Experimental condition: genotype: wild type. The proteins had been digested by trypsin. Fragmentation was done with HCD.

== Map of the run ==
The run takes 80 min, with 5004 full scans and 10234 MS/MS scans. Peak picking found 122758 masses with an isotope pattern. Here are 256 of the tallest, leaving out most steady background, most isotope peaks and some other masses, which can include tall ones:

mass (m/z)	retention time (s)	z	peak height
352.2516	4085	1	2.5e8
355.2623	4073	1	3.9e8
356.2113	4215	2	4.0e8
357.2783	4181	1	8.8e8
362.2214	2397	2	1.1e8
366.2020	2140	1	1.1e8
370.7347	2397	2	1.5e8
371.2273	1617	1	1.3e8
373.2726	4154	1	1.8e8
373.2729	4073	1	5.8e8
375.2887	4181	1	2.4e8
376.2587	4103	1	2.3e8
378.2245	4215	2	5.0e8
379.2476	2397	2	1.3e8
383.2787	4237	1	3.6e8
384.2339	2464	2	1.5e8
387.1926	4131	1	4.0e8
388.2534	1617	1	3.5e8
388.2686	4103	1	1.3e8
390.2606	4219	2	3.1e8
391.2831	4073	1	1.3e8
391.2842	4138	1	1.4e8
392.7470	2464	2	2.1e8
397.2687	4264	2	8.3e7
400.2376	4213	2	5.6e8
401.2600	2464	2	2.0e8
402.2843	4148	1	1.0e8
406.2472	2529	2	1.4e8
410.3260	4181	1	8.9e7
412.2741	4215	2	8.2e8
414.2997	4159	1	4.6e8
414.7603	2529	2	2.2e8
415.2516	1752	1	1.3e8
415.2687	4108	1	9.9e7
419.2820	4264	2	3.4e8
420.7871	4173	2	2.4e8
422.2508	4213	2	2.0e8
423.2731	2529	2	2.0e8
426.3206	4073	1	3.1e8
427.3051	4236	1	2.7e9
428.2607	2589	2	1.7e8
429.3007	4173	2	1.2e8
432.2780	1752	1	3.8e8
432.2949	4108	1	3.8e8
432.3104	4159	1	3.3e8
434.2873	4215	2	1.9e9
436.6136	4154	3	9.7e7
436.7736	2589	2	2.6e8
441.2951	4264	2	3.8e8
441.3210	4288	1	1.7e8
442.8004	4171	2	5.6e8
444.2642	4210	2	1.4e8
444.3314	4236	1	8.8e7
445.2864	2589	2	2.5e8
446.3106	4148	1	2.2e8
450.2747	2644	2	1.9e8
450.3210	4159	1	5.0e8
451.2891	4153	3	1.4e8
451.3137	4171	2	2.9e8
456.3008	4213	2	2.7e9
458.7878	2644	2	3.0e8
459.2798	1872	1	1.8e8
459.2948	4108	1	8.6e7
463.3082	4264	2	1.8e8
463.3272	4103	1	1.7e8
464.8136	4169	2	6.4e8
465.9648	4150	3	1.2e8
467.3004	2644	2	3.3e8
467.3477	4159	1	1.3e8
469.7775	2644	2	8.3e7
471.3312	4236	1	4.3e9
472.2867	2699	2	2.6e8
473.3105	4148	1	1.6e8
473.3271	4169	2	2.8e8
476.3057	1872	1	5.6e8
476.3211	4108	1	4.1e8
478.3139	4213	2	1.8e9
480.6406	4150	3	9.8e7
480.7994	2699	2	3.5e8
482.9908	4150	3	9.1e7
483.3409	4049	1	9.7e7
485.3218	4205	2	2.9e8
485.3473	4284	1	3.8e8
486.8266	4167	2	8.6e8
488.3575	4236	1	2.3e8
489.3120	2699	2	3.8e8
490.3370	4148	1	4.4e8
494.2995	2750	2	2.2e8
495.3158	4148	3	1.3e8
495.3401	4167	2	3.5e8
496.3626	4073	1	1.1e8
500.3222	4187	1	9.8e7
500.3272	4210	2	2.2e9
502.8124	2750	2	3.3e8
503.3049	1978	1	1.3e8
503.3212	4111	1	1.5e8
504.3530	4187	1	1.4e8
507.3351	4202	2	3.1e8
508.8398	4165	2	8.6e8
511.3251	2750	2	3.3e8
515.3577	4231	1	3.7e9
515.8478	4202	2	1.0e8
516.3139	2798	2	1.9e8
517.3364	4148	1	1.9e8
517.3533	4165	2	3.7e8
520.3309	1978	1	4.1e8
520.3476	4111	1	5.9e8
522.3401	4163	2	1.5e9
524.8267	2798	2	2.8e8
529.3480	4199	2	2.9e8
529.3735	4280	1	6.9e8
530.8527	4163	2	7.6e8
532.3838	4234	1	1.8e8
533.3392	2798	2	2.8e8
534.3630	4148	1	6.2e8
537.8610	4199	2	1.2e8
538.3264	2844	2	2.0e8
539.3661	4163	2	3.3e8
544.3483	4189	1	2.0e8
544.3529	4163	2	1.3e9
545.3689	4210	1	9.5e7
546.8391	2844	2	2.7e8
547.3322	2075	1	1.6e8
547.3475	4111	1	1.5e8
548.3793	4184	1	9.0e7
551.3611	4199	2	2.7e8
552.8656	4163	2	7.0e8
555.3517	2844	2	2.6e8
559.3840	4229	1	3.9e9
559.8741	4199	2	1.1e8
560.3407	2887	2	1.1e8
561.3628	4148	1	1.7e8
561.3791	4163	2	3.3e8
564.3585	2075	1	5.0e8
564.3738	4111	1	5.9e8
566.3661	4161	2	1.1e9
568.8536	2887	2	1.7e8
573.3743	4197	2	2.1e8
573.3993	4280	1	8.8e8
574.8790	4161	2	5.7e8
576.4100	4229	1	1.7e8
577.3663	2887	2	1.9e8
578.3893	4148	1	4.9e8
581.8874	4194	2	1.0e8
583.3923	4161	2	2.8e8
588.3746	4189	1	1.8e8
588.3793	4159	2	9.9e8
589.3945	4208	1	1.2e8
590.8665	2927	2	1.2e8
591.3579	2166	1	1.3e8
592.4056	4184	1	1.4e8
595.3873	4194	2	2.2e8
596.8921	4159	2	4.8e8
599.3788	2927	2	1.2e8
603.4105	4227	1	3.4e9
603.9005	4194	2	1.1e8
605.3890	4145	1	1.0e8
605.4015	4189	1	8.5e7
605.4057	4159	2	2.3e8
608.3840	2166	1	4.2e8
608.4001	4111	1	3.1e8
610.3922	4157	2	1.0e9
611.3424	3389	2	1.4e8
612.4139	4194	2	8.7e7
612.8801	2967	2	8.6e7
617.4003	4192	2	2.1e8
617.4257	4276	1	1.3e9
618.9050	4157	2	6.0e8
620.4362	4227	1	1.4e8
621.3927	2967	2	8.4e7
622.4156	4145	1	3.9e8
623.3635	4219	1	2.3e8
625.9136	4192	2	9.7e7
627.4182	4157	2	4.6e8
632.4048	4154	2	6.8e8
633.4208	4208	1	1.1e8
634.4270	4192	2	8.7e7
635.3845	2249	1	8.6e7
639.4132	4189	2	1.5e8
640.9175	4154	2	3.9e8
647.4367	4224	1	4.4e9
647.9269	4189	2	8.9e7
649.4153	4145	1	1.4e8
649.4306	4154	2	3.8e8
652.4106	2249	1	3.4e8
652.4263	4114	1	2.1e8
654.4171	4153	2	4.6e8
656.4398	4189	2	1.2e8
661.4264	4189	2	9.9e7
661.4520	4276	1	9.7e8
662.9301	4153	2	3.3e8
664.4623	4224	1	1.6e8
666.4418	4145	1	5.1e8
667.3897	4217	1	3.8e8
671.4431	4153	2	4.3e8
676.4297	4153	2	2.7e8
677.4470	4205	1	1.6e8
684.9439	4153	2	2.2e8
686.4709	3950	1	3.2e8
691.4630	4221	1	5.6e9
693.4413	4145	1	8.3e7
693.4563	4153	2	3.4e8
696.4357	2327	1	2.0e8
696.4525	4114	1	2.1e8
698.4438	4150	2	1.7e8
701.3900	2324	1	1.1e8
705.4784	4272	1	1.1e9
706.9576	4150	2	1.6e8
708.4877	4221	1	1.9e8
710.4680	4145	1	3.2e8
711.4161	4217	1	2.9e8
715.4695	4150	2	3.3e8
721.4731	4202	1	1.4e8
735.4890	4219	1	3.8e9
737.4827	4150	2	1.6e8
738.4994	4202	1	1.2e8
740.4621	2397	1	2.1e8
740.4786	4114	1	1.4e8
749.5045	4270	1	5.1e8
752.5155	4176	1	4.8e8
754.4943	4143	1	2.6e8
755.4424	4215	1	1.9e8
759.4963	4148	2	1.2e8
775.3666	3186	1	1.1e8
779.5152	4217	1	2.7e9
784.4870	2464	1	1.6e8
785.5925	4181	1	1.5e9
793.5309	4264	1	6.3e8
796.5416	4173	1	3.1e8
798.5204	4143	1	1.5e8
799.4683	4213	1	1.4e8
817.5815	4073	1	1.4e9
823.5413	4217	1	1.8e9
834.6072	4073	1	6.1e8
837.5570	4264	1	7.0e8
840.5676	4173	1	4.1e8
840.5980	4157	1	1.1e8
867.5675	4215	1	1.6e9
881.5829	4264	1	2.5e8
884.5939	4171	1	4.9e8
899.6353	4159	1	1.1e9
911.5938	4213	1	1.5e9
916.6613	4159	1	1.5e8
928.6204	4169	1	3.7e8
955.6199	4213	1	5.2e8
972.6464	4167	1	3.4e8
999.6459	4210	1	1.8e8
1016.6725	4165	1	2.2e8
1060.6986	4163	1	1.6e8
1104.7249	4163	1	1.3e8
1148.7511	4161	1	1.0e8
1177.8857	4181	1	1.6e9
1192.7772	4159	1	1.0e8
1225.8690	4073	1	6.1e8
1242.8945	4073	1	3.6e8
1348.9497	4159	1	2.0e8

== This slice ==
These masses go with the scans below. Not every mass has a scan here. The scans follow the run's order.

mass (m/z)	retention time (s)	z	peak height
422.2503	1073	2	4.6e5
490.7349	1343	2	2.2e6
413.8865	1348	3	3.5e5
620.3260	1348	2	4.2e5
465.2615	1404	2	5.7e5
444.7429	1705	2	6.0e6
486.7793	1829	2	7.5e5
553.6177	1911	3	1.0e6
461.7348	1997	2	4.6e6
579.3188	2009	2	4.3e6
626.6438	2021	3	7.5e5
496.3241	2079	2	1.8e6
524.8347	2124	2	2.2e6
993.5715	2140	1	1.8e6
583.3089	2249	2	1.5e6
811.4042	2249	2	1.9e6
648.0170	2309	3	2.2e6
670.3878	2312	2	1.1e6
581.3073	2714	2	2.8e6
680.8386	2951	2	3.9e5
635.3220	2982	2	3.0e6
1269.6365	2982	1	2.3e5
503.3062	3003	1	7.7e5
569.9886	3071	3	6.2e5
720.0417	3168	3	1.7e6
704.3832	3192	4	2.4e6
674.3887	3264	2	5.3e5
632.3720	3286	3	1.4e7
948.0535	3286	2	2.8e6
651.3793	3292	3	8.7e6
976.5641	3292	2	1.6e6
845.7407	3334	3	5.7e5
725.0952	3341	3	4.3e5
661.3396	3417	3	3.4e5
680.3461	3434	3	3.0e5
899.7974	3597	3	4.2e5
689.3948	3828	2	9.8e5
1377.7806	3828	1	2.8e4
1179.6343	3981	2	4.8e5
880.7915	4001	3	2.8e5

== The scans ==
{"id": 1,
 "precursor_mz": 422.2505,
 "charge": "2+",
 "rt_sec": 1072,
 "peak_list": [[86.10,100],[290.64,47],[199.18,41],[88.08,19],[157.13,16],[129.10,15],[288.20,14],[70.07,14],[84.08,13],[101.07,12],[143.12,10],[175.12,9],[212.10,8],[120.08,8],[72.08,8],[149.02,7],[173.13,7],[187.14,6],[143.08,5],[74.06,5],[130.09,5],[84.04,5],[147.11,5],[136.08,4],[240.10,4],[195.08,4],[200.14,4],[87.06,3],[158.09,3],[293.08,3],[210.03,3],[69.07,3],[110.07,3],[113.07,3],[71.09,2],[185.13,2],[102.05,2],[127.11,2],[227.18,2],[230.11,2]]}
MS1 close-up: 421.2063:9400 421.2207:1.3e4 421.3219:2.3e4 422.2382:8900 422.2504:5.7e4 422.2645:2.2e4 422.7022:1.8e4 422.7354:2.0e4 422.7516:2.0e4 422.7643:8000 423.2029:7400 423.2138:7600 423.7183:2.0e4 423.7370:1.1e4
Peaks accounted for: -
Assignment: no reliable match

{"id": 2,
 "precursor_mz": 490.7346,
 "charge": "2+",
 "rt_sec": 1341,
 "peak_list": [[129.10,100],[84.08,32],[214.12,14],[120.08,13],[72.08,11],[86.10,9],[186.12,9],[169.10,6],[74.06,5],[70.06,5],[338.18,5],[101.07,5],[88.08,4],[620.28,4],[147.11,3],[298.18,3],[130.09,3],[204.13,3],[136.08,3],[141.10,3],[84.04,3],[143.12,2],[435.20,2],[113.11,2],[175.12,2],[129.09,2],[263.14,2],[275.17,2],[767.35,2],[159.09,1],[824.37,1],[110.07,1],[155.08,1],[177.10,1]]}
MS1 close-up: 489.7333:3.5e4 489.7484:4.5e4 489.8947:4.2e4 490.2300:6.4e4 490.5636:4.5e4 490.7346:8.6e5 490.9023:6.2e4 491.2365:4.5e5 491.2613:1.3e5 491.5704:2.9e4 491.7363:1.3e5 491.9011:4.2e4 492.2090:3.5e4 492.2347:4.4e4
Peaks accounted for: 129.10 is a1, 84.08 is immonium K-NH3, 214.12 is b2, 120.08 is immonium F, 72.08 is immonium V, 186.12 is a2, 101.07 is immonium Q, 620.28 is y6, 147.11 is y1, 130.09 is y1-NH3, 204.13 is y2, 84.04 is immonium Q-NH3, 435.20 is y4, 275.17 is y3, 767.35 is y7, 824.37 is y8
Assignment: [+57.0215]-VGFGQC[+57.0215]AGK [0.90]

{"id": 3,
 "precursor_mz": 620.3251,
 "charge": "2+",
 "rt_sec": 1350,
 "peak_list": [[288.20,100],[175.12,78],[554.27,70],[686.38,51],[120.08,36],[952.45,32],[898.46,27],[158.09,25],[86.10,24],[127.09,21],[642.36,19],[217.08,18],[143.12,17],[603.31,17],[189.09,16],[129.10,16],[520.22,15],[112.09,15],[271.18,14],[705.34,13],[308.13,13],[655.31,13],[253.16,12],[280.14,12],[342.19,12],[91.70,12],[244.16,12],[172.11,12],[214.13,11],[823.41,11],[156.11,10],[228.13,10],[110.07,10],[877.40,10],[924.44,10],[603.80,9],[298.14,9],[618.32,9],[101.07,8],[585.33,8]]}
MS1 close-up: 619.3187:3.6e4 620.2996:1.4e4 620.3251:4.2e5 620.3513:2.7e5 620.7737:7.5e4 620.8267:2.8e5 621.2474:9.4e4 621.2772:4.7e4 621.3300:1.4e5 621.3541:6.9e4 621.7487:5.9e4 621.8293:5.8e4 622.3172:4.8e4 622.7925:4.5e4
Peaks accounted for: 288.20 is y2, 175.12 is y1, 554.27 is b4, 686.38 is y6, 952.45 is b8, 898.46 is y8, 158.09 is y1-NH3, 86.10 is immonium L/I, 217.08 is internal DT, 189.09 is internal DT-CO, 112.09 is immonium R-NH3, 271.18 is y2-NH3, 655.31 is b5, 342.19 is b2, 214.13 is b1, 298.14 is internal PAE, 101.07 is immonium Q, 585.33 is y5
Assignment: [+57.0215]-RQPDTPAELR [0.85]

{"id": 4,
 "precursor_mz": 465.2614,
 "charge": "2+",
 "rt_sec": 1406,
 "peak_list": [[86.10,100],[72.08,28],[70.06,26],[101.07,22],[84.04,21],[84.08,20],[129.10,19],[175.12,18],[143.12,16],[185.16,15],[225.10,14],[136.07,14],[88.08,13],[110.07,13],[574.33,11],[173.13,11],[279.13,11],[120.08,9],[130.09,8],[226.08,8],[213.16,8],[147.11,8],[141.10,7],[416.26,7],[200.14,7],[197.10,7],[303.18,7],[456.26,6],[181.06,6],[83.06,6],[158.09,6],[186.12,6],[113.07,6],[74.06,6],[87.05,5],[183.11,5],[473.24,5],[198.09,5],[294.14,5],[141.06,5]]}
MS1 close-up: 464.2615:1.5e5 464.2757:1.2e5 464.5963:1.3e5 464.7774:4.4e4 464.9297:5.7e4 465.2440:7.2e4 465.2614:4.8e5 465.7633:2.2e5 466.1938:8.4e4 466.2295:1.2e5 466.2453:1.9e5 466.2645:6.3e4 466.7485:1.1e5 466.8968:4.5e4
Peaks accounted for: 86.10 is immonium L/I, 101.07 is a1, 84.04 is immonium Q-NH3, 175.12 is y1, 225.10 is b2-H2O, 574.33 is y5, 226.08 is b2-NH3, 416.26 is y3, 303.18 is y2, 456.26 is precursor-H2O^2+, 158.09 is y1-NH3, 74.06 is immonium T, 87.05 is immonium N
Assignment: QNLGTLQR [0.98]

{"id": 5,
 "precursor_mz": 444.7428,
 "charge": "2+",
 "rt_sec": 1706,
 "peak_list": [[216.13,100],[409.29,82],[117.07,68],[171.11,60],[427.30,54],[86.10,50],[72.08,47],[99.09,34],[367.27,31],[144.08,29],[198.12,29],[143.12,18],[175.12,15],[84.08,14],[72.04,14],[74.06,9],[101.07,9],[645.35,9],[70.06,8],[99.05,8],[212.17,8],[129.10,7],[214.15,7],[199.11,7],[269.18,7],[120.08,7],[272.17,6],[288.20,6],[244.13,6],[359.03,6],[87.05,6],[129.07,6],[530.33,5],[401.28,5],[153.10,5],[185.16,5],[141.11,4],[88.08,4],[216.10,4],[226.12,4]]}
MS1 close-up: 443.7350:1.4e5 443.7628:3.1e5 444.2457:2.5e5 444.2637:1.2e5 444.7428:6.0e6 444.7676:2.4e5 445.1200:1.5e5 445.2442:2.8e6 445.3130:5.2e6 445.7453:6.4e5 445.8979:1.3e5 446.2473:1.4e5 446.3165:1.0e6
Peaks accounted for: 216.13 is a2, 117.07 is a1, 86.10 is immonium L/I, 72.08 is immonium V, 175.12 is y1, 645.35 is y5, 288.20 is y2, 244.13 is b2, 530.33 is y4, 401.28 is y3, 226.12 is b2-H2O
Assignment: [+57.0215]-SVDEIIR [0.70]

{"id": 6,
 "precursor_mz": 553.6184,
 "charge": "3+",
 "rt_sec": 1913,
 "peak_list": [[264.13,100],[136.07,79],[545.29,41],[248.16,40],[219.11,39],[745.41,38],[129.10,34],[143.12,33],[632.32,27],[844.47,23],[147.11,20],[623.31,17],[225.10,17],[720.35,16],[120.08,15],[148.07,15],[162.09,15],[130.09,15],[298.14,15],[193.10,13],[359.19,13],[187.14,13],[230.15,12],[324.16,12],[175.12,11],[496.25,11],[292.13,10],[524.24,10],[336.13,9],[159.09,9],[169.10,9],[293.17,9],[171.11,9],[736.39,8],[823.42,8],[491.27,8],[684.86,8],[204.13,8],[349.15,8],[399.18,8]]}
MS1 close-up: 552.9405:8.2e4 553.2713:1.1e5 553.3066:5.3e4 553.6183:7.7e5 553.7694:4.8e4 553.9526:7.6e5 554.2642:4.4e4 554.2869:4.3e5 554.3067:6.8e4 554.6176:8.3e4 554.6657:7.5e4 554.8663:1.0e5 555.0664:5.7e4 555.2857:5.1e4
Peaks accounted for: 264.13 is a2, 136.07 is immonium Y, 545.29 is y5, 248.16 is y2, 745.41 is y7, 129.10 is y1-H2O, 143.12 is internal GI-CO, 632.32 is y6, 844.47 is y8, 147.11 is y1, 225.10 is internal SH, 130.09 is y1-NH3, 298.14 is internal PAE, 359.19 is y3-H2O, 230.15 is y2-H2O, 324.16 is internal SHV, 292.13 is b2, 169.10 is internal PA, 171.11 is internal GI, 491.27 is y9^2+, 349.15 is b3, 399.18 is b7-H2O^2+
Assignment: [+57.0215]-AYGIESHVLSPAETK [0.75]

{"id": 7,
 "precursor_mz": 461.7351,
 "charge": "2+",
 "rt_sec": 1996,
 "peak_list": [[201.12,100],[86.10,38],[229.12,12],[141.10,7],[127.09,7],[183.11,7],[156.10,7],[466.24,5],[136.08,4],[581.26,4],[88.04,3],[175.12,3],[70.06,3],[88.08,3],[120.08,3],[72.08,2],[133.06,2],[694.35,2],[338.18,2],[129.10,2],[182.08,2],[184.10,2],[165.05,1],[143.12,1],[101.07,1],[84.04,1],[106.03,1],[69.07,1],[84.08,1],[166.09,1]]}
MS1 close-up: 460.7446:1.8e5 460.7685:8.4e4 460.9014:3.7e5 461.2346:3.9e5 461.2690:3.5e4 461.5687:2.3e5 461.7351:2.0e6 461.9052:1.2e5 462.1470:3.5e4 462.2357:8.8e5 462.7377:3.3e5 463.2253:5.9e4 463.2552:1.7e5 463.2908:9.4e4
Peaks accounted for: 201.12 is a2, 86.10 is immonium L/I, 229.12 is b2, 466.24 is y3, 136.08 is immonium Y, 581.26 is y4, 88.04 is a1, 175.12 is y1, 694.35 is y5, 338.18 is y2, 101.07 is immonium Q, 84.04 is immonium Q-NH3
Assignment: DILDQYR [0.75]

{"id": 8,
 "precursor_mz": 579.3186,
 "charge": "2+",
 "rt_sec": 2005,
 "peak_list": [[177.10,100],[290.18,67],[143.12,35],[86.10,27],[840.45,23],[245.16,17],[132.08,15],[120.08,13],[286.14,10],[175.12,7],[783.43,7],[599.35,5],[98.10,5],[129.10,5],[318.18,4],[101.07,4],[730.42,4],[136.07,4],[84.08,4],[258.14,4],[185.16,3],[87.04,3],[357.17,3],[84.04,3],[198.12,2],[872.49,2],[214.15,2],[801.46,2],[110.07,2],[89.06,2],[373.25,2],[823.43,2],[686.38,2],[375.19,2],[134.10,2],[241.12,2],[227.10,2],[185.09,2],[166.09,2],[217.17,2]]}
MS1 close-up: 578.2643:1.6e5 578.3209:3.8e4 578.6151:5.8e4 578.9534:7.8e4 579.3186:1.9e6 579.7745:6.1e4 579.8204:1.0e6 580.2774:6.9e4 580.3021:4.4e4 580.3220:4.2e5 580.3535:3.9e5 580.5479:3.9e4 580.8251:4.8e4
Peaks accounted for: 143.12 is a1, 86.10 is immonium L/I, 286.14 is b2, 175.12 is y1, 599.35 is y5-NH3, 101.07 is immonium Q, 730.42 is y7, 258.14 is a2, 357.17 is b3, 84.04 is immonium Q-NH3, 872.49 is y9, 801.46 is y8
Assignment: [+57.0215]-LDAAGGLQSLR [0.40]

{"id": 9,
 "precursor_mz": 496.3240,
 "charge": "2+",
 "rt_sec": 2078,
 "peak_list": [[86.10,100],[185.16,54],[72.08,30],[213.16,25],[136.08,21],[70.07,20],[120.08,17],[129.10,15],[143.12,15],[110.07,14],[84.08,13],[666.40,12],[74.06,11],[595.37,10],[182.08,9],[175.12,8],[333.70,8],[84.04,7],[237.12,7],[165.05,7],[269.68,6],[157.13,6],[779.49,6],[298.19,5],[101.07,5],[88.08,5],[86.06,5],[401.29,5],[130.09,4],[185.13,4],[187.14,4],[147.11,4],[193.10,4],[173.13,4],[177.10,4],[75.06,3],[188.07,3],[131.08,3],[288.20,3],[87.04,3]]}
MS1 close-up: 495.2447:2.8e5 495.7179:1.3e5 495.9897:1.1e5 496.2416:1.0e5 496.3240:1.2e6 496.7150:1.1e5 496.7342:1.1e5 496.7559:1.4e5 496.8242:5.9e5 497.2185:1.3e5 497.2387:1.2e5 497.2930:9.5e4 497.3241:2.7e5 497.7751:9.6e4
Peaks accounted for: 86.10 is immonium L/I, 185.16 is a2, 72.08 is immonium V, 213.16 is b2, 110.07 is immonium H, 666.40 is y6, 595.37 is y5, 175.12 is y1, 333.70 is y6^2+, 269.68 is y4^2+, 157.13 is internal IA-CO, 779.49 is y7, 298.19 is y5^2+, 401.29 is y3, 185.13 is internal IA, 288.20 is y2
Assignment: LVIAGHLLR [0.99]

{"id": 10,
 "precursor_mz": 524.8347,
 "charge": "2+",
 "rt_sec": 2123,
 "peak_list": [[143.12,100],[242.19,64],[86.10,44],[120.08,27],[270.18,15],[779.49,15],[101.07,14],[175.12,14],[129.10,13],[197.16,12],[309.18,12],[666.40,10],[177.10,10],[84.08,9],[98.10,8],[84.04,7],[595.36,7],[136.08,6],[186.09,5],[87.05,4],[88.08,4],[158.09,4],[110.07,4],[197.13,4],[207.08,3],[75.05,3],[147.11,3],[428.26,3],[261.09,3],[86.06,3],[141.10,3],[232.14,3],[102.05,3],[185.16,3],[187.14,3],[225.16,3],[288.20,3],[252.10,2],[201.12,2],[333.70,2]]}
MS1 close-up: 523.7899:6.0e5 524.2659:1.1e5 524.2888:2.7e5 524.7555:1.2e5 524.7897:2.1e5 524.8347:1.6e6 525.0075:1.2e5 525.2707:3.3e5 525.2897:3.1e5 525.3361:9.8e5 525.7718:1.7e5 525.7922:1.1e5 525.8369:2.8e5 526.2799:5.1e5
Against scan 9, this peptide measures about 57.02 Da heavier. Shared peaks include that scan's y1, y2, y5, y6, y6^2+ and y7. Shifted by that mass: that scan's b2 to 270.18.
Peaks accounted for: 143.12 is a1, 242.19 is a2, 86.10 is immonium L/I, 270.18 is b2, 779.49 is y7, 175.12 is y1, 666.40 is y6, 595.36 is y5, 158.09 is y1-NH3, 110.07 is immonium H, 288.20 is y2, 333.70 is y6^2+
Assignment: [+57.0215]-LVIAGHLLR [0.70]

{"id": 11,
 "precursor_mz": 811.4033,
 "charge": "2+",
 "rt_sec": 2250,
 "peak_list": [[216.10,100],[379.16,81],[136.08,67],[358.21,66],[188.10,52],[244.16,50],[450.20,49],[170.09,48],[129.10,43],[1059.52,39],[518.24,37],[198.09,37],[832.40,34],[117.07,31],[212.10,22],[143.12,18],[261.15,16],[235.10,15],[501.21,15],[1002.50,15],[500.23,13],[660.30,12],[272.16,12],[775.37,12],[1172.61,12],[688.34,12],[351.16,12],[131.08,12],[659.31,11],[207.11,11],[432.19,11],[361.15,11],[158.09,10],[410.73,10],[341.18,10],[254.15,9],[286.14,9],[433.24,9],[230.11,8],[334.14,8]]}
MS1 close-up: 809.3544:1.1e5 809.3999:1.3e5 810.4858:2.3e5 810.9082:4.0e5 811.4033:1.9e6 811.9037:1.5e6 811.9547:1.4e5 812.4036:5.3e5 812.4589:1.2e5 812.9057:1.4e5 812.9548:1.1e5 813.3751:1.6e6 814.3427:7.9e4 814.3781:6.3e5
Peaks accounted for: 216.10 is b2, 379.16 is b3, 136.08 is immonium Y, 358.21 is y3, 188.10 is a2, 450.20 is b4, 129.10 is y1-H2O, 1059.52 is y11, 518.24 is y4, 198.09 is b2-H2O, 832.40 is y8, 117.07 is a1, 212.10 is internal PN, 261.15 is y2, 235.10 is internal AY, 501.21 is y4-NH3, 1002.50 is y10, 500.23 is y4-H2O, 775.37 is y7, 1172.61 is y12, 688.34 is y6, 351.16 is a3, 659.31 is b7-H2O, 207.11 is internal AY-CO, 432.19 is b4-H2O, 361.15 is b3-H2O, 341.18 is y3-NH3
Assignment: [+57.0215]-SAYALGGLGSGIC[+57.0215]PNK [0.75]

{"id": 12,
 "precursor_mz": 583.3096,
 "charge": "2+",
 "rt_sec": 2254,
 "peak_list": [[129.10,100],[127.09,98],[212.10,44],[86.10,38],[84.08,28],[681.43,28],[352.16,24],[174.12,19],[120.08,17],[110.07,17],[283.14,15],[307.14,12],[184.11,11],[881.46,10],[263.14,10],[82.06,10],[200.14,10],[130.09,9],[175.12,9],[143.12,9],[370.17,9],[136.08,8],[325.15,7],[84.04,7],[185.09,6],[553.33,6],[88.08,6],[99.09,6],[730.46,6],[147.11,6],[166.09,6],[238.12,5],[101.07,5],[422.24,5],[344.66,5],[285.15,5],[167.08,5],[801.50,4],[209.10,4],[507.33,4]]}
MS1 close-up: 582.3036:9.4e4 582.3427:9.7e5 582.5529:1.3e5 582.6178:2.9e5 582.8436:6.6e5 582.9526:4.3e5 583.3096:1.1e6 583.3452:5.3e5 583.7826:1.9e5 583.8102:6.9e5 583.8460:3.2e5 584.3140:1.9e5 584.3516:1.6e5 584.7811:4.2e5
Peaks accounted for: -
Assignment: none found

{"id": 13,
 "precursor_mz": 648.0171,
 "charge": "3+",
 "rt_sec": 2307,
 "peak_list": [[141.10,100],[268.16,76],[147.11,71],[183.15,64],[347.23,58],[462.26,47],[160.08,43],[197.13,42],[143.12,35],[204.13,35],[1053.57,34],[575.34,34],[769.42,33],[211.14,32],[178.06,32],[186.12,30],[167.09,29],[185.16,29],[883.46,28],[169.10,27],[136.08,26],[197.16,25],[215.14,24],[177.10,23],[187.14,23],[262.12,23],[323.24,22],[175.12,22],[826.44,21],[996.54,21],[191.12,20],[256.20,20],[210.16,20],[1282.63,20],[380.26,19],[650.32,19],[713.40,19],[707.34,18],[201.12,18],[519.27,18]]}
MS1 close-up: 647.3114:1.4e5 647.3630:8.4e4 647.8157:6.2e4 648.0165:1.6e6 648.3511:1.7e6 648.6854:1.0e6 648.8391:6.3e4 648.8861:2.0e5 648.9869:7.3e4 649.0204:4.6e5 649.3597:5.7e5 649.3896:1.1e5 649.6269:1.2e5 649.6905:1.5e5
Peaks accounted for: 147.11 is y1, 347.23 is y3, 462.26 is y4, 1053.57 is y9, 575.34 is y5, 769.42 is y6, 211.14 is b2-NH3, 883.46 is y7, 323.24 is b3-H2O, 996.54 is y8, 210.16 is b2-H2O, 1282.63 is y11
Assignment: KVITAFNDGLNH[+57.0215]LDSLK [0.70]

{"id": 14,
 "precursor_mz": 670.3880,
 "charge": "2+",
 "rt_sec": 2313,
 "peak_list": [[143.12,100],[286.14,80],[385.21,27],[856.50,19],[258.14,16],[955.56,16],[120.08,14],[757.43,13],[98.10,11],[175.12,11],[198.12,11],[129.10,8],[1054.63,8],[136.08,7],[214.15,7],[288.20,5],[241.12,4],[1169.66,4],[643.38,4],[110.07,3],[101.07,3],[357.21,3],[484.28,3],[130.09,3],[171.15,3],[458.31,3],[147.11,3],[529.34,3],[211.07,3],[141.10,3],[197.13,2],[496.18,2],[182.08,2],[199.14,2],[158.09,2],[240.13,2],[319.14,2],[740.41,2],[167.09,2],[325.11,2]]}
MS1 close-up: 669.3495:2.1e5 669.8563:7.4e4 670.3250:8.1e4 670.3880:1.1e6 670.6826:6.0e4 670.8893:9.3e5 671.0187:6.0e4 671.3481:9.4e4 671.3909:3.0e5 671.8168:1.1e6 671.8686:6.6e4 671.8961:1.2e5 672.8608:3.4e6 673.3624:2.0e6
Peaks accounted for: 143.12 is a1, 286.14 is b2, 385.21 is b3, 856.50 is y8, 258.14 is a2, 955.56 is y9, 757.43 is y7, 175.12 is y1, 1054.63 is y10, 288.20 is y2, 1169.66 is y11, 643.38 is y6, 357.21 is a3, 484.28 is b4, 171.15 is internal VV-CO, 458.31 is y4, 529.34 is y5, 199.14 is internal VV, 158.09 is y1-NH3, 740.41 is y7-NH3
Assignment: [+57.0215]-IDVVVNNAGILR [0.85]

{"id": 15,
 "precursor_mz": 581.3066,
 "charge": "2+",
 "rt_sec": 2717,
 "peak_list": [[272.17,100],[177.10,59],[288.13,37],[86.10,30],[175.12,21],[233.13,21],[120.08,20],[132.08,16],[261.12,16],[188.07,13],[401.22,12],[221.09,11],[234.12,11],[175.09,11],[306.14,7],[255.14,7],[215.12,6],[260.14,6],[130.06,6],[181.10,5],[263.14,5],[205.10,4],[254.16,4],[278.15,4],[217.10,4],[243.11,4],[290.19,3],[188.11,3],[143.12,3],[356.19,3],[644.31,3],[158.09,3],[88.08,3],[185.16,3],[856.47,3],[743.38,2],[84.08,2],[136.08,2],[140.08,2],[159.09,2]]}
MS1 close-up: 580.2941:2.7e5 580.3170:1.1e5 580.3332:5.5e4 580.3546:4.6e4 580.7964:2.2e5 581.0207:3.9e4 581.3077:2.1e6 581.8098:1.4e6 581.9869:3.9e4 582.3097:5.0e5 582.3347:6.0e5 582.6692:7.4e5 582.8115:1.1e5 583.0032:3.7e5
Peaks accounted for: 272.17 is y2, 177.10 is a1, 288.13 is b2-H2O, 86.10 is immonium L/I, 175.12 is y1, 120.08 is immonium F, 401.22 is b3-H2O, 306.14 is b2, 255.14 is y2-NH3, 205.10 is b1, 254.16 is y2-H2O, 278.15 is a2, 644.31 is y5, 158.09 is y1-NH3, 856.47 is y7, 743.38 is y6, 159.09 is immonium W
Assignment: [+57.0215]-FTLVAWDPR [0.90]

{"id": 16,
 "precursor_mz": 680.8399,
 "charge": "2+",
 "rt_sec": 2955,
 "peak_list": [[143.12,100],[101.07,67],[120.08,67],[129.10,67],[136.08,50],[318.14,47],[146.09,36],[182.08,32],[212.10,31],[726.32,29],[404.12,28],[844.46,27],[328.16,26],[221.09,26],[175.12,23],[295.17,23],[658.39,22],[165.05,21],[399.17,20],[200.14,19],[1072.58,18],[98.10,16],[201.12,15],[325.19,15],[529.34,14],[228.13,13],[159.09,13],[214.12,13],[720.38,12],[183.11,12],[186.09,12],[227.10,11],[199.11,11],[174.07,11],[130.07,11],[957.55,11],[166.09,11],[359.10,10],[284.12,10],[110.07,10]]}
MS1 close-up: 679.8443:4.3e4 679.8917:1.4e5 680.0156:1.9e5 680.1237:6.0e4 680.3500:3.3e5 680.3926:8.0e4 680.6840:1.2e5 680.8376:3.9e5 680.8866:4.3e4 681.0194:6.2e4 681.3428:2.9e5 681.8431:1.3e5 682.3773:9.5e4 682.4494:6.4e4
Peaks accounted for: 101.07 is a1, 404.12 is b3, 844.46 is y6, 175.12 is y1, 658.39 is y5, 1072.58 is y8, 529.34 is y4, 159.09 is immonium W, 957.55 is y7
Assignment: [+57.0215]-AC[+57.0215]DLWEQILR [0.90]

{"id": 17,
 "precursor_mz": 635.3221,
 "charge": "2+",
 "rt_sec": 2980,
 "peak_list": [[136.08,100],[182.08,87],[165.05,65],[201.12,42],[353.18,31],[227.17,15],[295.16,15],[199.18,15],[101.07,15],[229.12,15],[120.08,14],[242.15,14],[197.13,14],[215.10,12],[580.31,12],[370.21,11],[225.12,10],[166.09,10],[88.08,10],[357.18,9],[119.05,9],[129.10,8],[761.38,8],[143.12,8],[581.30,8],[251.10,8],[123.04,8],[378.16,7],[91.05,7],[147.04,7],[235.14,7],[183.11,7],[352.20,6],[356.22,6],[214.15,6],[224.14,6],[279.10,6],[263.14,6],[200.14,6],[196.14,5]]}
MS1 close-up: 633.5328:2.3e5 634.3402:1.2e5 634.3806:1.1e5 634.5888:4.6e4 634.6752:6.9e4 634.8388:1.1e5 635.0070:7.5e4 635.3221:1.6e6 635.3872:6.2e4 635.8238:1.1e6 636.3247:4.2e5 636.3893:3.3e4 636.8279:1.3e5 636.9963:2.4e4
Peaks accounted for: 136.08 is immonium Y, 182.08 is y1, 201.12 is internal LD-CO, 353.18 is b3-NH3, 295.16 is y2, 101.07 is a1, 229.12 is internal LD, 242.15 is b2, 215.10 is internal VD, 580.31 is b5-H2O, 370.21 is b3, 225.12 is b2-NH3, 357.18 is internal QLD, 761.38 is b6, 581.30 is b5-NH3, 251.10 is internal DY-CO, 378.16 is internal DYV, 235.14 is internal YV-CO, 352.20 is b3-H2O, 214.15 is a2, 224.14 is b2-H2O, 279.10 is internal DY, 263.14 is internal YV
Assignment: QLQLDYVDLY [0.99]

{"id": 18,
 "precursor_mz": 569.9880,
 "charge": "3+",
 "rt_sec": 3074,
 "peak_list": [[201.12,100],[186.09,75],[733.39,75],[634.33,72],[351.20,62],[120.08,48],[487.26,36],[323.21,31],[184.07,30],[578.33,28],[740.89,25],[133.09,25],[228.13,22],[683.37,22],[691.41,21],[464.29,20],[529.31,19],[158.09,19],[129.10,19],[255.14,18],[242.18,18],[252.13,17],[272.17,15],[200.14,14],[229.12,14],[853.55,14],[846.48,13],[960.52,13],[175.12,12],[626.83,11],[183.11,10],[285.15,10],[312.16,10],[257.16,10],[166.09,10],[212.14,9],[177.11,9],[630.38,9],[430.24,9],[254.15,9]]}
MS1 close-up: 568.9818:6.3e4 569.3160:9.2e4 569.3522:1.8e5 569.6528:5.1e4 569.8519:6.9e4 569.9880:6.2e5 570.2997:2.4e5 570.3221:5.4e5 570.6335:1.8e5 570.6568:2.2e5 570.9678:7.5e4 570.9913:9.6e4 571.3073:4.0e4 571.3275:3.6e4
Peaks accounted for: 186.09 is b2, 733.39 is y7, 634.33 is y6, 351.20 is internal GVPP, 120.08 is immonium F, 487.26 is y5, 578.33 is y11-NH3^2+, 228.13 is internal IN, 464.29 is internal PPGVI, 158.09 is a2, 255.14 is y2-NH3, 252.13 is internal PPG, 272.17 is y2, 200.14 is internal IN-CO, 846.48 is y8, 960.52 is y9, 175.12 is y1, 285.15 is b3, 312.16 is y3-NH3, 257.16 is a3, 430.24 is y4, 254.15 is internal GVP
Assignment: [+57.0215]-AGVPPGVINIVFGTGPR [0.70]

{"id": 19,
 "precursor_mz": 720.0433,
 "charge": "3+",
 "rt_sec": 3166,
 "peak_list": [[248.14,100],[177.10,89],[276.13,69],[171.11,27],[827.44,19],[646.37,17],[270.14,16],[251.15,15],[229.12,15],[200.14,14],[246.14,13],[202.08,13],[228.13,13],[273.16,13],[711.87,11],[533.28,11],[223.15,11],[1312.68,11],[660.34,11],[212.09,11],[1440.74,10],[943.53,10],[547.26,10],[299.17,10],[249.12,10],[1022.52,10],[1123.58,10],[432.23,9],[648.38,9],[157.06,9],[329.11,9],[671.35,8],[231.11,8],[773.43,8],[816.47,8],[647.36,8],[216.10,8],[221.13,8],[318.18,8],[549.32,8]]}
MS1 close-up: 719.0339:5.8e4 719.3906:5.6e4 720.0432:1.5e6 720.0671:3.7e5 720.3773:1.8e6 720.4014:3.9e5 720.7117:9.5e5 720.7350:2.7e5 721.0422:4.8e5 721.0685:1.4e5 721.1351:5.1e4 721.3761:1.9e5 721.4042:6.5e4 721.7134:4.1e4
Peaks accounted for: 171.11 is b2, 229.12 is y2-NH3, 246.14 is y2, 228.13 is y2-H2O, 711.87 is b14-H2O^2+, 1312.68 is b13, 1440.74 is b14, 318.18 is b3
Assignment: VAFTGSTEVGHLIQVAAGSSNL [0.60]

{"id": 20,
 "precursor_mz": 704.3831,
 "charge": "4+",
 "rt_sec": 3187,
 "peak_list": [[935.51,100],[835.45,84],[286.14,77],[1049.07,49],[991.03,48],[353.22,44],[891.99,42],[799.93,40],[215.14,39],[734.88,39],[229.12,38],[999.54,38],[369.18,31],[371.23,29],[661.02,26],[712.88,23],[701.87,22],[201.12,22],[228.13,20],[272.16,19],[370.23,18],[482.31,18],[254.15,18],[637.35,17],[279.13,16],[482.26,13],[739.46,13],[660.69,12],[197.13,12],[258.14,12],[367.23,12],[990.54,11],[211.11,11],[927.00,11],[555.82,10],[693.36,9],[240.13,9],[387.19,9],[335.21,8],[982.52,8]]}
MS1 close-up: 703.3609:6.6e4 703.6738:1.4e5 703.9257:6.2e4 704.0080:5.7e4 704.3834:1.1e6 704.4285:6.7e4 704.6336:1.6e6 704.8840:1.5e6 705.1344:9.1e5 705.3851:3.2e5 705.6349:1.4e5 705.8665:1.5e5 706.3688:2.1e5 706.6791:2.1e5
Peaks accounted for: -
Assignment: unknown

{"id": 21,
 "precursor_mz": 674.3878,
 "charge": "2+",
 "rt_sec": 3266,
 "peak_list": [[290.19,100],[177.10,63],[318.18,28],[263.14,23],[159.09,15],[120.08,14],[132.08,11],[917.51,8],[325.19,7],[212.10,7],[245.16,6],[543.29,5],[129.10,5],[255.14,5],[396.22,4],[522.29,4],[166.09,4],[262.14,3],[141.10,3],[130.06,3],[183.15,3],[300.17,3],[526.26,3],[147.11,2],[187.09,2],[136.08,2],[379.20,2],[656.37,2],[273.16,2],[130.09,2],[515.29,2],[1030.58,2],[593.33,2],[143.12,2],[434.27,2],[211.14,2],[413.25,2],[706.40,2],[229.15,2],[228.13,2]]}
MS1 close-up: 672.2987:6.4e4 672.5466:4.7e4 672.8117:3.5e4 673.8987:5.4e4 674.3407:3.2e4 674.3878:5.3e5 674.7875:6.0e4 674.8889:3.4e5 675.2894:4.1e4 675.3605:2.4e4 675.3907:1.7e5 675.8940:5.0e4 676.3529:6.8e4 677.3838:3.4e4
Peaks accounted for: 290.19 is a2, 177.10 is a1, 318.18 is b2, 120.08 is immonium F, 917.51 is y8, 325.19 is internal IPN, 212.10 is internal PN, 543.29 is internal PNLAF, 129.10 is y1-H2O, 396.22 is internal PNLA, 522.29 is y4, 262.14 is y2, 183.15 is internal IP-CO, 300.17 is b2-H2O, 147.11 is y1, 656.37 is internal PNLAFI, 130.09 is y1-NH3, 1030.58 is y9, 593.33 is y5, 211.14 is internal IP, 413.25 is b3-H2O, 706.40 is y6, 228.13 is internal NL
Assignment: [+57.0215]-FLIPNLAFIDK [0.70]

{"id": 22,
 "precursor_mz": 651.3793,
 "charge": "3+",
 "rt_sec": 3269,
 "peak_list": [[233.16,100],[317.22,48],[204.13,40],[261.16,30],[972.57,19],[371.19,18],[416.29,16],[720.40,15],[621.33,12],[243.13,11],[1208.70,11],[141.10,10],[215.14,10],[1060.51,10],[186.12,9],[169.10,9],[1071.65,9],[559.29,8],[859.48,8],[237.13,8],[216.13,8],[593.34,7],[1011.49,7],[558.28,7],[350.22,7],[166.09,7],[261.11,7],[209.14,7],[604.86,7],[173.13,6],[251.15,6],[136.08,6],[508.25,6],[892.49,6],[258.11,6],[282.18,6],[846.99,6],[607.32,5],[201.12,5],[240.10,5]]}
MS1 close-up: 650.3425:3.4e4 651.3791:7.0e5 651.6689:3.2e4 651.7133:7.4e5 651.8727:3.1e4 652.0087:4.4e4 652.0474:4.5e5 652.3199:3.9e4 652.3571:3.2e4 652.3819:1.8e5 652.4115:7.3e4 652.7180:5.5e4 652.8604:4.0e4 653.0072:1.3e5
Peaks accounted for: -
Assignment: unassigned

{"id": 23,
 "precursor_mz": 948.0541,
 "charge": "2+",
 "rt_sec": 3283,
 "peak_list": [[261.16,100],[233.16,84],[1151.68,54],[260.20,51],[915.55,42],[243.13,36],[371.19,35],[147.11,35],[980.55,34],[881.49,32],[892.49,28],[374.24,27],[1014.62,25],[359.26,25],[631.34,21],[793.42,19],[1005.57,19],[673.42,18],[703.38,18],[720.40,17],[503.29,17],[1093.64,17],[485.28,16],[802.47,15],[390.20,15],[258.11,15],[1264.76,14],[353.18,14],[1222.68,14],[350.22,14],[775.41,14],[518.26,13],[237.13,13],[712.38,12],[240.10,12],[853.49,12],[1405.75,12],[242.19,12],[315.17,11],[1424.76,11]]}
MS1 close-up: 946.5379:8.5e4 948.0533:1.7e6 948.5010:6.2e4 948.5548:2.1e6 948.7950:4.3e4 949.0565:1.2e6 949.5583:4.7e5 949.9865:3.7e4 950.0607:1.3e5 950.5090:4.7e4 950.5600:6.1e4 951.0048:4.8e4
Peaks accounted for: 261.16 is b2, 233.16 is a2, 1151.68 is y10, 260.20 is y2, 915.55 is y8, 243.13 is internal LE, 371.19 is internal LEQ, 147.11 is y1, 980.55 is b8, 881.49 is b7, 374.24 is b3, 1014.62 is y9, 359.26 is y3, 631.34 is b5, 673.42 is y6, 703.38 is b12-H2O^2+, 503.29 is b4, 1093.64 is b9, 485.28 is b4-H2O, 802.47 is y7, 390.20 is internal FLE, 258.11 is internal EQ, 1264.76 is y11, 353.18 is internal LEQ-H2O, 1222.68 is b10, 350.22 is internal IHV, 518.26 is internal FLEQ, 237.13 is internal HV, 712.38 is b12^2+, 240.10 is internal EQ-H2O, 853.49 is a7, 1405.75 is b12-H2O, 242.19 is y2-H2O, 315.17 is internal NSL
Assignment: LFLEQIHVLENSLVLK [0.99]

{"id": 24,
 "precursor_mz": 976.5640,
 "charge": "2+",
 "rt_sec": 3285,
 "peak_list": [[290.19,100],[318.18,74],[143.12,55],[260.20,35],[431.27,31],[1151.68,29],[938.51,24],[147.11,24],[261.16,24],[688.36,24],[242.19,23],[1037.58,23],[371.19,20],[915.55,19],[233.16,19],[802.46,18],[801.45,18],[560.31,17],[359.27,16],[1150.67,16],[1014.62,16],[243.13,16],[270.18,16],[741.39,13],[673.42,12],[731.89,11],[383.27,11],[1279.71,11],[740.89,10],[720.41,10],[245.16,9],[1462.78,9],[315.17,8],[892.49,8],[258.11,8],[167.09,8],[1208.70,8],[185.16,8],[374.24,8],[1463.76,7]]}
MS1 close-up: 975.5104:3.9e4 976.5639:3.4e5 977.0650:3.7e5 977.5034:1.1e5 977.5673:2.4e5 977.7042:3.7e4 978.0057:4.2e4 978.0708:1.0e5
Against scan 23, this peptide measures about 57.02 Da heavier. The peaks in common include that scan's y1, y2, y3, y6, y8, y9 and y10. Moved by the same mass: scan 23's b2 to 318.18, b3 to 431.27, b4 to 560.31, b5 to 688.36, b7 to 938.51.
Peaks accounted for: 290.19 is a2, 318.18 is b2, 143.12 is a1, 260.20 is y2, 431.27 is b3, 1151.68 is y10, 938.51 is b7, 147.11 is y1, 261.16 is internal FL, 688.36 is b5, 242.19 is y2-H2O, 1037.58 is b8, 371.19 is internal LEQ, 915.55 is y8, 233.16 is internal FL-CO, 802.46 is b6 isotope, 801.45 is b6, 560.31 is b4, 359.27 is y3, 1150.67 is b9, 1014.62 is y9, 243.13 is internal LE, 741.39 is b12^2+ isotope, 673.42 is y6, 731.89 is b12-H2O^2+, 1279.71 is b10, 740.89 is b12^2+, 1462.78 is b12-H2O, 315.17 is internal NSL, 258.11 is internal EQ, 1463.76 is b12-NH3
Assignment: [+57.0215]-LFLEQIHVLENSLVLK [0.75]

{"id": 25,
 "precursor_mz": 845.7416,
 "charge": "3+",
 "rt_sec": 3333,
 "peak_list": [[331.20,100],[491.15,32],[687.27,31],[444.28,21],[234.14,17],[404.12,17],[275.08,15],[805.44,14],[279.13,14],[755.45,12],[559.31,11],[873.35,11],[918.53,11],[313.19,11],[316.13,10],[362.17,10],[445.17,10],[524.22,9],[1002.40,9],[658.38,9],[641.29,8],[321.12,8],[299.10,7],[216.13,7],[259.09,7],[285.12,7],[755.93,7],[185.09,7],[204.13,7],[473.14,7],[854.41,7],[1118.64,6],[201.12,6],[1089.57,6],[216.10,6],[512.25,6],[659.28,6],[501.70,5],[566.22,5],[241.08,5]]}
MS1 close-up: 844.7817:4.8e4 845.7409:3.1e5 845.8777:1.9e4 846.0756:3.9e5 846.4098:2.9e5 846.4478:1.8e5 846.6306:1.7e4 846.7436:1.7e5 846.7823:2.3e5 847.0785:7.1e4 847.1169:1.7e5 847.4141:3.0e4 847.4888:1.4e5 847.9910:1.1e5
Peaks accounted for: 331.20 is y3, 491.15 is b4, 687.27 is b6, 444.28 is y4, 234.14 is y2, 404.12 is b3, 275.08 is b2, 805.44 is y7, 559.31 is y5, 873.35 is b7, 918.53 is y8, 313.19 is y3-H2O, 316.13 is internal WE, 362.17 is internal FVD, 445.17 is internal WEE, 1002.40 is b8, 658.38 is y6, 641.29 is internal PVWEE, 216.13 is y2-H2O, 259.09 is internal EE, 185.09 is internal SP, 473.14 is b4-H2O, 1118.64 is y10, 201.12 is internal SL, 216.10 is internal SQ, 512.25 is internal PVWE, 659.28 is a6, 241.08 is internal EE-H2O
Assignment: [+57.0215]-C[+57.0215]GESPVWEEASQSLLFVDIPSK [0.75]

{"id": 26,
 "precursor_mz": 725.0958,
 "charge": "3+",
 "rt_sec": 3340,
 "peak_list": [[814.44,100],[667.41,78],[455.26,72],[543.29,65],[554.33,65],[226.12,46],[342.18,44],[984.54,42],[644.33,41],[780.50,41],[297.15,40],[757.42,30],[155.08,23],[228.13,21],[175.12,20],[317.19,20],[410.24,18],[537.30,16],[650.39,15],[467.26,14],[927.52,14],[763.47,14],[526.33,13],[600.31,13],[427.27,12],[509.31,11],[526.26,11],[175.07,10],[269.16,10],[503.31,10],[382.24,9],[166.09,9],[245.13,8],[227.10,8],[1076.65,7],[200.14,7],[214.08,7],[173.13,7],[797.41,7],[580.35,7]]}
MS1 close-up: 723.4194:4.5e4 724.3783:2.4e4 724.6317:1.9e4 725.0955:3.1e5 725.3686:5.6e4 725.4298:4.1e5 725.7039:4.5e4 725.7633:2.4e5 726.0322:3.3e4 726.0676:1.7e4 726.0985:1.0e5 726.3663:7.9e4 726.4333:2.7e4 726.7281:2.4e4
Peaks accounted for: 814.44 is y8, 667.41 is b6, 455.26 is b4, 543.29 is y5, 554.33 is b5, 226.12 is internal PGA, 342.18 is b3, 984.54 is y10, 644.33 is y6, 780.50 is b7, 297.15 is internal PGAA, 757.42 is y7, 155.08 is internal PG, 228.13 is b2, 175.12 is y1, 317.19 is y3, 410.24 is internal PGAAL, 537.30 is b5-NH3, 650.39 is b6-NH3, 467.26 is internal PGAALG, 927.52 is y9, 763.47 is b7-NH3, 526.33 is a5, 427.27 is a4, 526.26 is y5-NH3, 227.10 is internal PE, 1076.65 is b11, 200.14 is a2, 797.41 is y8-NH3
Assignment: [+57.0215]-IGNLVLLPGAALGIGLTPEAAR [0.70]

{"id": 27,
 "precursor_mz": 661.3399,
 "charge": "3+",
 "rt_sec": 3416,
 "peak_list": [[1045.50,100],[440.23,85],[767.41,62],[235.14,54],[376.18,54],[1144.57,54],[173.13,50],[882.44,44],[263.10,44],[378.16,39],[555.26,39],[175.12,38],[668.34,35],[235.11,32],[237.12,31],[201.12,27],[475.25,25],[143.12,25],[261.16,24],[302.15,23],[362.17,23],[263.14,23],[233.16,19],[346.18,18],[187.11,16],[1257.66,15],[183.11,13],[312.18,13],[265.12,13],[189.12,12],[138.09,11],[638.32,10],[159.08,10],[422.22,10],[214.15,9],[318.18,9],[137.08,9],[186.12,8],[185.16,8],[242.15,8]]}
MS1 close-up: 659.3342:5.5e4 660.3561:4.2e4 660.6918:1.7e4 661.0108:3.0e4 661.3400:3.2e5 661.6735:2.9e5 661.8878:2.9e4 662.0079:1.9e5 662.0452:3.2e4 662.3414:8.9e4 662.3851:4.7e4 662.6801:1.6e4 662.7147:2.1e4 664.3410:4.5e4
Peaks accounted for: 1045.50 is y8, 440.23 is y3, 767.41 is y6, 235.14 is internal YV-CO, 376.18 is internal DFL, 1144.57 is y9, 173.13 is a2, 882.44 is y7, 263.10 is internal DF, 378.16 is internal YVD, 555.26 is y4, 175.12 is y1, 668.34 is y5, 235.11 is internal DF-CO, 237.12 is internal TY-CO, 201.12 is b2, 475.25 is internal VDFL, 261.16 is internal FL, 362.17 is internal VDF, 263.14 is internal YV, 233.16 is internal FL-CO, 346.18 is b3-H2O, 1257.66 is y10, 183.11 is b2-H2O, 312.18 is y2, 265.12 is internal TY, 422.22 is y3-H2O
Assignment: VTYVDFLVYDVLDQHR [0.99]

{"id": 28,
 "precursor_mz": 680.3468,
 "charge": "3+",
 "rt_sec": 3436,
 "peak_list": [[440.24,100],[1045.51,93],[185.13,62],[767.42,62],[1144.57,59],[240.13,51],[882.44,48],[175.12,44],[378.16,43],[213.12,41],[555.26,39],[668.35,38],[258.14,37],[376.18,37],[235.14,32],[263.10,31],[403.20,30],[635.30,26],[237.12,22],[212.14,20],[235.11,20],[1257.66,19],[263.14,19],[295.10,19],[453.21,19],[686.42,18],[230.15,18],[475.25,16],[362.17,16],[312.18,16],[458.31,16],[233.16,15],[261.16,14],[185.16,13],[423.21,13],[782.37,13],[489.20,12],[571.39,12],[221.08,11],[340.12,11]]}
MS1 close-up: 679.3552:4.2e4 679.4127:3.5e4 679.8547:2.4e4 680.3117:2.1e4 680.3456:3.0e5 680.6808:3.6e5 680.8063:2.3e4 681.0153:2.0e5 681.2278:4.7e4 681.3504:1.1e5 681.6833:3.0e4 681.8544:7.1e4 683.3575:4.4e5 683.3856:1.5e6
Compared with scan 27, this peptide measures about 57.02 Da heavier. The peaks in common include that scan's y3, y4, y5, y6, y7, y8, y9 and y10. Moved by the same mass: scan 27's b2 to 258.14.
Peaks accounted for: 440.24 is y3, 1045.51 is y8, 767.42 is y6, 1144.57 is y9, 240.13 is b2-H2O, 882.44 is y7, 175.12 is y1, 378.16 is internal YVD, 555.26 is y4, 668.35 is y5, 258.14 is b2, 376.18 is internal DFL, 235.14 is internal YV-CO, 263.10 is internal DF, 403.20 is b3-H2O, 635.30 is b5, 235.11 is internal DF-CO, 1257.66 is y10, 263.14 is internal YV, 230.15 is a2, 475.25 is internal VDFL, 362.17 is internal VDF, 312.18 is y2, 233.16 is internal FL-CO, 261.16 is internal FL, 423.21 is y3-NH3, 782.37 is b6
Assignment: [+57.0215]-VTYVDFLVYDVLDQHR [0.75]

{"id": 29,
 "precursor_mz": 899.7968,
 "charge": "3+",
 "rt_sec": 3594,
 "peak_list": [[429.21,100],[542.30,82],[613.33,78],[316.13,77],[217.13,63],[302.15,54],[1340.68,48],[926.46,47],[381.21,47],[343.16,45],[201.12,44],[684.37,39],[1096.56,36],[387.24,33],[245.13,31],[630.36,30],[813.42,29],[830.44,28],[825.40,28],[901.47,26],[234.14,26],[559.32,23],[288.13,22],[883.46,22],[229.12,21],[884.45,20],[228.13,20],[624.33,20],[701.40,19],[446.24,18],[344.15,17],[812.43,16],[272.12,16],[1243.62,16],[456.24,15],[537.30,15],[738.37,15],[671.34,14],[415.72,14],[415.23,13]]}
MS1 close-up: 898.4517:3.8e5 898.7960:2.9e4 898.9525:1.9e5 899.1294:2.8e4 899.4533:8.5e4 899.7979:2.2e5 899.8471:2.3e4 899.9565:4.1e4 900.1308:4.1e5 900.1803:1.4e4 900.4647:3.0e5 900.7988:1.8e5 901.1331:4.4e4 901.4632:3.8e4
Peaks accounted for: -
Assignment: none found

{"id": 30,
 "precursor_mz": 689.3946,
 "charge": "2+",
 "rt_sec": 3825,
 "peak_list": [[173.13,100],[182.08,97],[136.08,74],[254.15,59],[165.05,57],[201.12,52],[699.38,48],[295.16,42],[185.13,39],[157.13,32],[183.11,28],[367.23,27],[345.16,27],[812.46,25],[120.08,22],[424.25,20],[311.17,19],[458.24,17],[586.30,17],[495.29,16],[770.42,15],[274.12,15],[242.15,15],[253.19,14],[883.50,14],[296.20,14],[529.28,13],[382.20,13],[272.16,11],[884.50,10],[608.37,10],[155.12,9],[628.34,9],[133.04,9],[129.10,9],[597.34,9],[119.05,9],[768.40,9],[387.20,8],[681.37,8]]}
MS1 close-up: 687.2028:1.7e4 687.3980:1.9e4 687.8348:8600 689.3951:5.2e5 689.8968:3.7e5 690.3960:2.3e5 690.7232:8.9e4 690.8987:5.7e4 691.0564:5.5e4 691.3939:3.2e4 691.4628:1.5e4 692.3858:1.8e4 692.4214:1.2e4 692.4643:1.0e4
Peaks accounted for: 173.13 is internal LS-CO, 182.08 is y1, 136.08 is immonium Y, 254.15 is internal ALS-H2O, 201.12 is internal LS, 699.38 is b7, 295.16 is y2, 185.13 is b2, 157.13 is a2, 183.11 is internal LS-H2O, 345.16 is internal ALC[+57.0215], 812.46 is b8, 458.24 is b4, 274.12 is internal LC[+57.0215], 242.15 is internal LAG, 883.50 is b9, 272.16 is internal ALS, 133.04 is immonium C(cam), 387.20 is internal LC[+57.0215]L, 681.37 is b7-H2O
Assignment: LALC[+57.0215]LAGLALSLY [0.98]

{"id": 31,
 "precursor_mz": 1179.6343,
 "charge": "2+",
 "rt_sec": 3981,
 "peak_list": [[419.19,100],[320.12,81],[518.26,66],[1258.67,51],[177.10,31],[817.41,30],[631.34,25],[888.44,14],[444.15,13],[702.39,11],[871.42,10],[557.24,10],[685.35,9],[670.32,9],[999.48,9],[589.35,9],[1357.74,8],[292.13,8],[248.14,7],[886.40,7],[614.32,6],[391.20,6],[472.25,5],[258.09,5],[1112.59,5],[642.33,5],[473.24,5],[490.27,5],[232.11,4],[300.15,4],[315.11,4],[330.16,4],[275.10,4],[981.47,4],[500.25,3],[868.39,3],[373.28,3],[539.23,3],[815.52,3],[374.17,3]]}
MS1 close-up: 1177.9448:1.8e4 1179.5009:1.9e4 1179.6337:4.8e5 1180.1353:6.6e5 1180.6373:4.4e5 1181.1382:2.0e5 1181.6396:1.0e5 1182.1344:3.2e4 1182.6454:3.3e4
Peaks accounted for: 419.19 is b3, 320.12 is b2, 518.26 is b4, 1258.67 is y11, 177.10 is a1, 817.41 is b7, 631.34 is b5, 888.44 is b8, 444.15 is internal PC[+57.0215]GE, 702.39 is b6, 557.24 is internal PC[+57.0215]GEL, 670.32 is internal PC[+57.0215]GELL, 589.35 is y5, 1357.74 is y12, 292.13 is a2, 391.20 is a3, 258.09 is internal PC[+57.0215], 300.15 is internal LAD, 315.11 is internal PC[+57.0215]G, 330.16 is internal LSE, 500.25 is b4-H2O, 373.28 is y3, 815.52 is y7
Assignment: [+57.0215]-FDVVLADALVPC[+57.0215]GELLSELLK [0.75]

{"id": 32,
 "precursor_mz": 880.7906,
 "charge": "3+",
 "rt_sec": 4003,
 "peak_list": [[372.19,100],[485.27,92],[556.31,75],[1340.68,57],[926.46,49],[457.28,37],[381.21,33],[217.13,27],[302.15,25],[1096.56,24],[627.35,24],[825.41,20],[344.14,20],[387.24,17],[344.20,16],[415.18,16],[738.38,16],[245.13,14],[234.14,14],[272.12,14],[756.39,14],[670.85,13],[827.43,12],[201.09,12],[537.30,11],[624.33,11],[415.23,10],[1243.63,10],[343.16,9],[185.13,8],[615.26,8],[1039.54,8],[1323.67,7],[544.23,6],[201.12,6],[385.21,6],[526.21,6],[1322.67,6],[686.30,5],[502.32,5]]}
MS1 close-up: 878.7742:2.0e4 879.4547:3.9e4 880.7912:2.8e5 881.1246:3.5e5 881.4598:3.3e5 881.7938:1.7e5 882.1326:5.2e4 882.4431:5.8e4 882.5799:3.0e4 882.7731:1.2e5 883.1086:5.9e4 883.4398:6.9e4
Peaks accounted for: 372.19 is b3-NH3, 485.27 is b4-NH3, 556.31 is b5-NH3, 1340.68 is y13, 926.46 is y9, 381.21 is y3, 217.13 is internal PF-CO, 302.15 is internal PFG, 1096.56 is y11, 627.35 is b6-NH3, 825.41 is y8, 344.14 is internal IDD, 415.18 is internal AIDD, 738.38 is y7, 245.13 is internal PF, 234.14 is y2, 272.12 is internal AAE, 756.39 is b7-NH3, 670.85 is y13^2+, 827.43 is b8-NH3, 201.09 is internal AE, 537.30 is y5, 624.33 is y6, 415.23 is internal IPFG, 1243.63 is y12, 343.16 is internal AAEA, 185.13 is internal LA, 1039.54 is y10, 1323.67 is y13-NH3, 385.21 is internal LAAE, 1322.67 is y13-H2O
Assignment: QFLLAAEAIDDIPFGITSNSGVFSK [0.90]

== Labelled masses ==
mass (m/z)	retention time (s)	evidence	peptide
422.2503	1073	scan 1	unknown
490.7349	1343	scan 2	[+57.0215]-VGFGQC[+57.0215]AGK
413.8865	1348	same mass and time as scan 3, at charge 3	[+57.0215]-RQPDTPAELR
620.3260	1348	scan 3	[+57.0215]-RQPDTPAELR
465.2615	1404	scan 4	QNLGTLQR
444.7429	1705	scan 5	[+57.0215]-SVDEIIR (uncertain)
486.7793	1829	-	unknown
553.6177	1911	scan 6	[+57.0215]-AYGIESHVLSPAETK (uncertain)
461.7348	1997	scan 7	DILDQYR (uncertain)
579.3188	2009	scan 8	[+57.0215]-LDAAGGLQSLR (only a guess)
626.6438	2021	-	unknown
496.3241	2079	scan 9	LVIAGHLLR
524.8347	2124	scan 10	[+57.0215]-LVIAGHLLR (uncertain)
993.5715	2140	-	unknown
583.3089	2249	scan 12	unknown
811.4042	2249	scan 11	[+57.0215]-SAYALGGLGSGIC[+57.0215]PNK (uncertain)
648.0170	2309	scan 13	KVITAFNDGLNH[+57.0215]LDSLK (uncertain)
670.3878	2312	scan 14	[+57.0215]-IDVVVNNAGILR
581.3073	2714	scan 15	[+57.0215]-FTLVAWDPR
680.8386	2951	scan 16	[+57.0215]-AC[+57.0215]DLWEQILR
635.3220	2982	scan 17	QLQLDYVDLY
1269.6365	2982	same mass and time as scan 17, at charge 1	QLQLDYVDLY
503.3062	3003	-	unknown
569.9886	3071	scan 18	[+57.0215]-AGVPPGVINIVFGTGPR (uncertain)
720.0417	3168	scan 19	VAFTGSTEVGHLIQVAAGSSNL (uncertain)
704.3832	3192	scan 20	unknown
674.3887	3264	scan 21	[+57.0215]-FLIPNLAFIDK (uncertain)
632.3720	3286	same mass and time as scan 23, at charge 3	LFLEQIHVLENSLVLK
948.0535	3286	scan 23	LFLEQIHVLENSLVLK
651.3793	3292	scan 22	unknown
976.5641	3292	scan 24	[+57.0215]-LFLEQIHVLENSLVLK (uncertain)
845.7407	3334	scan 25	[+57.0215]-C[+57.0215]GESPVWEEASQSLLFVDIPSK (uncertain)
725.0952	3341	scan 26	[+57.0215]-IGNLVLLPGAALGIGLTPEAAR (uncertain)
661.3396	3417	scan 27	VTYVDFLVYDVLDQHR
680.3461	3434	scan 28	[+57.0215]-VTYVDFLVYDVLDQHR (uncertain)
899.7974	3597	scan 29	unknown
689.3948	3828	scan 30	LALC[+57.0215]LAGLALSLY
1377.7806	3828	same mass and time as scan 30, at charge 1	LALC[+57.0215]LAGLALSLY
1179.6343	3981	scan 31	[+57.0215]-FDVVLADALVPC[+57.0215]GELLSELLK (uncertain)
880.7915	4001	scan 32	QFLLAAEAIDDIPFGITSNSGVFSK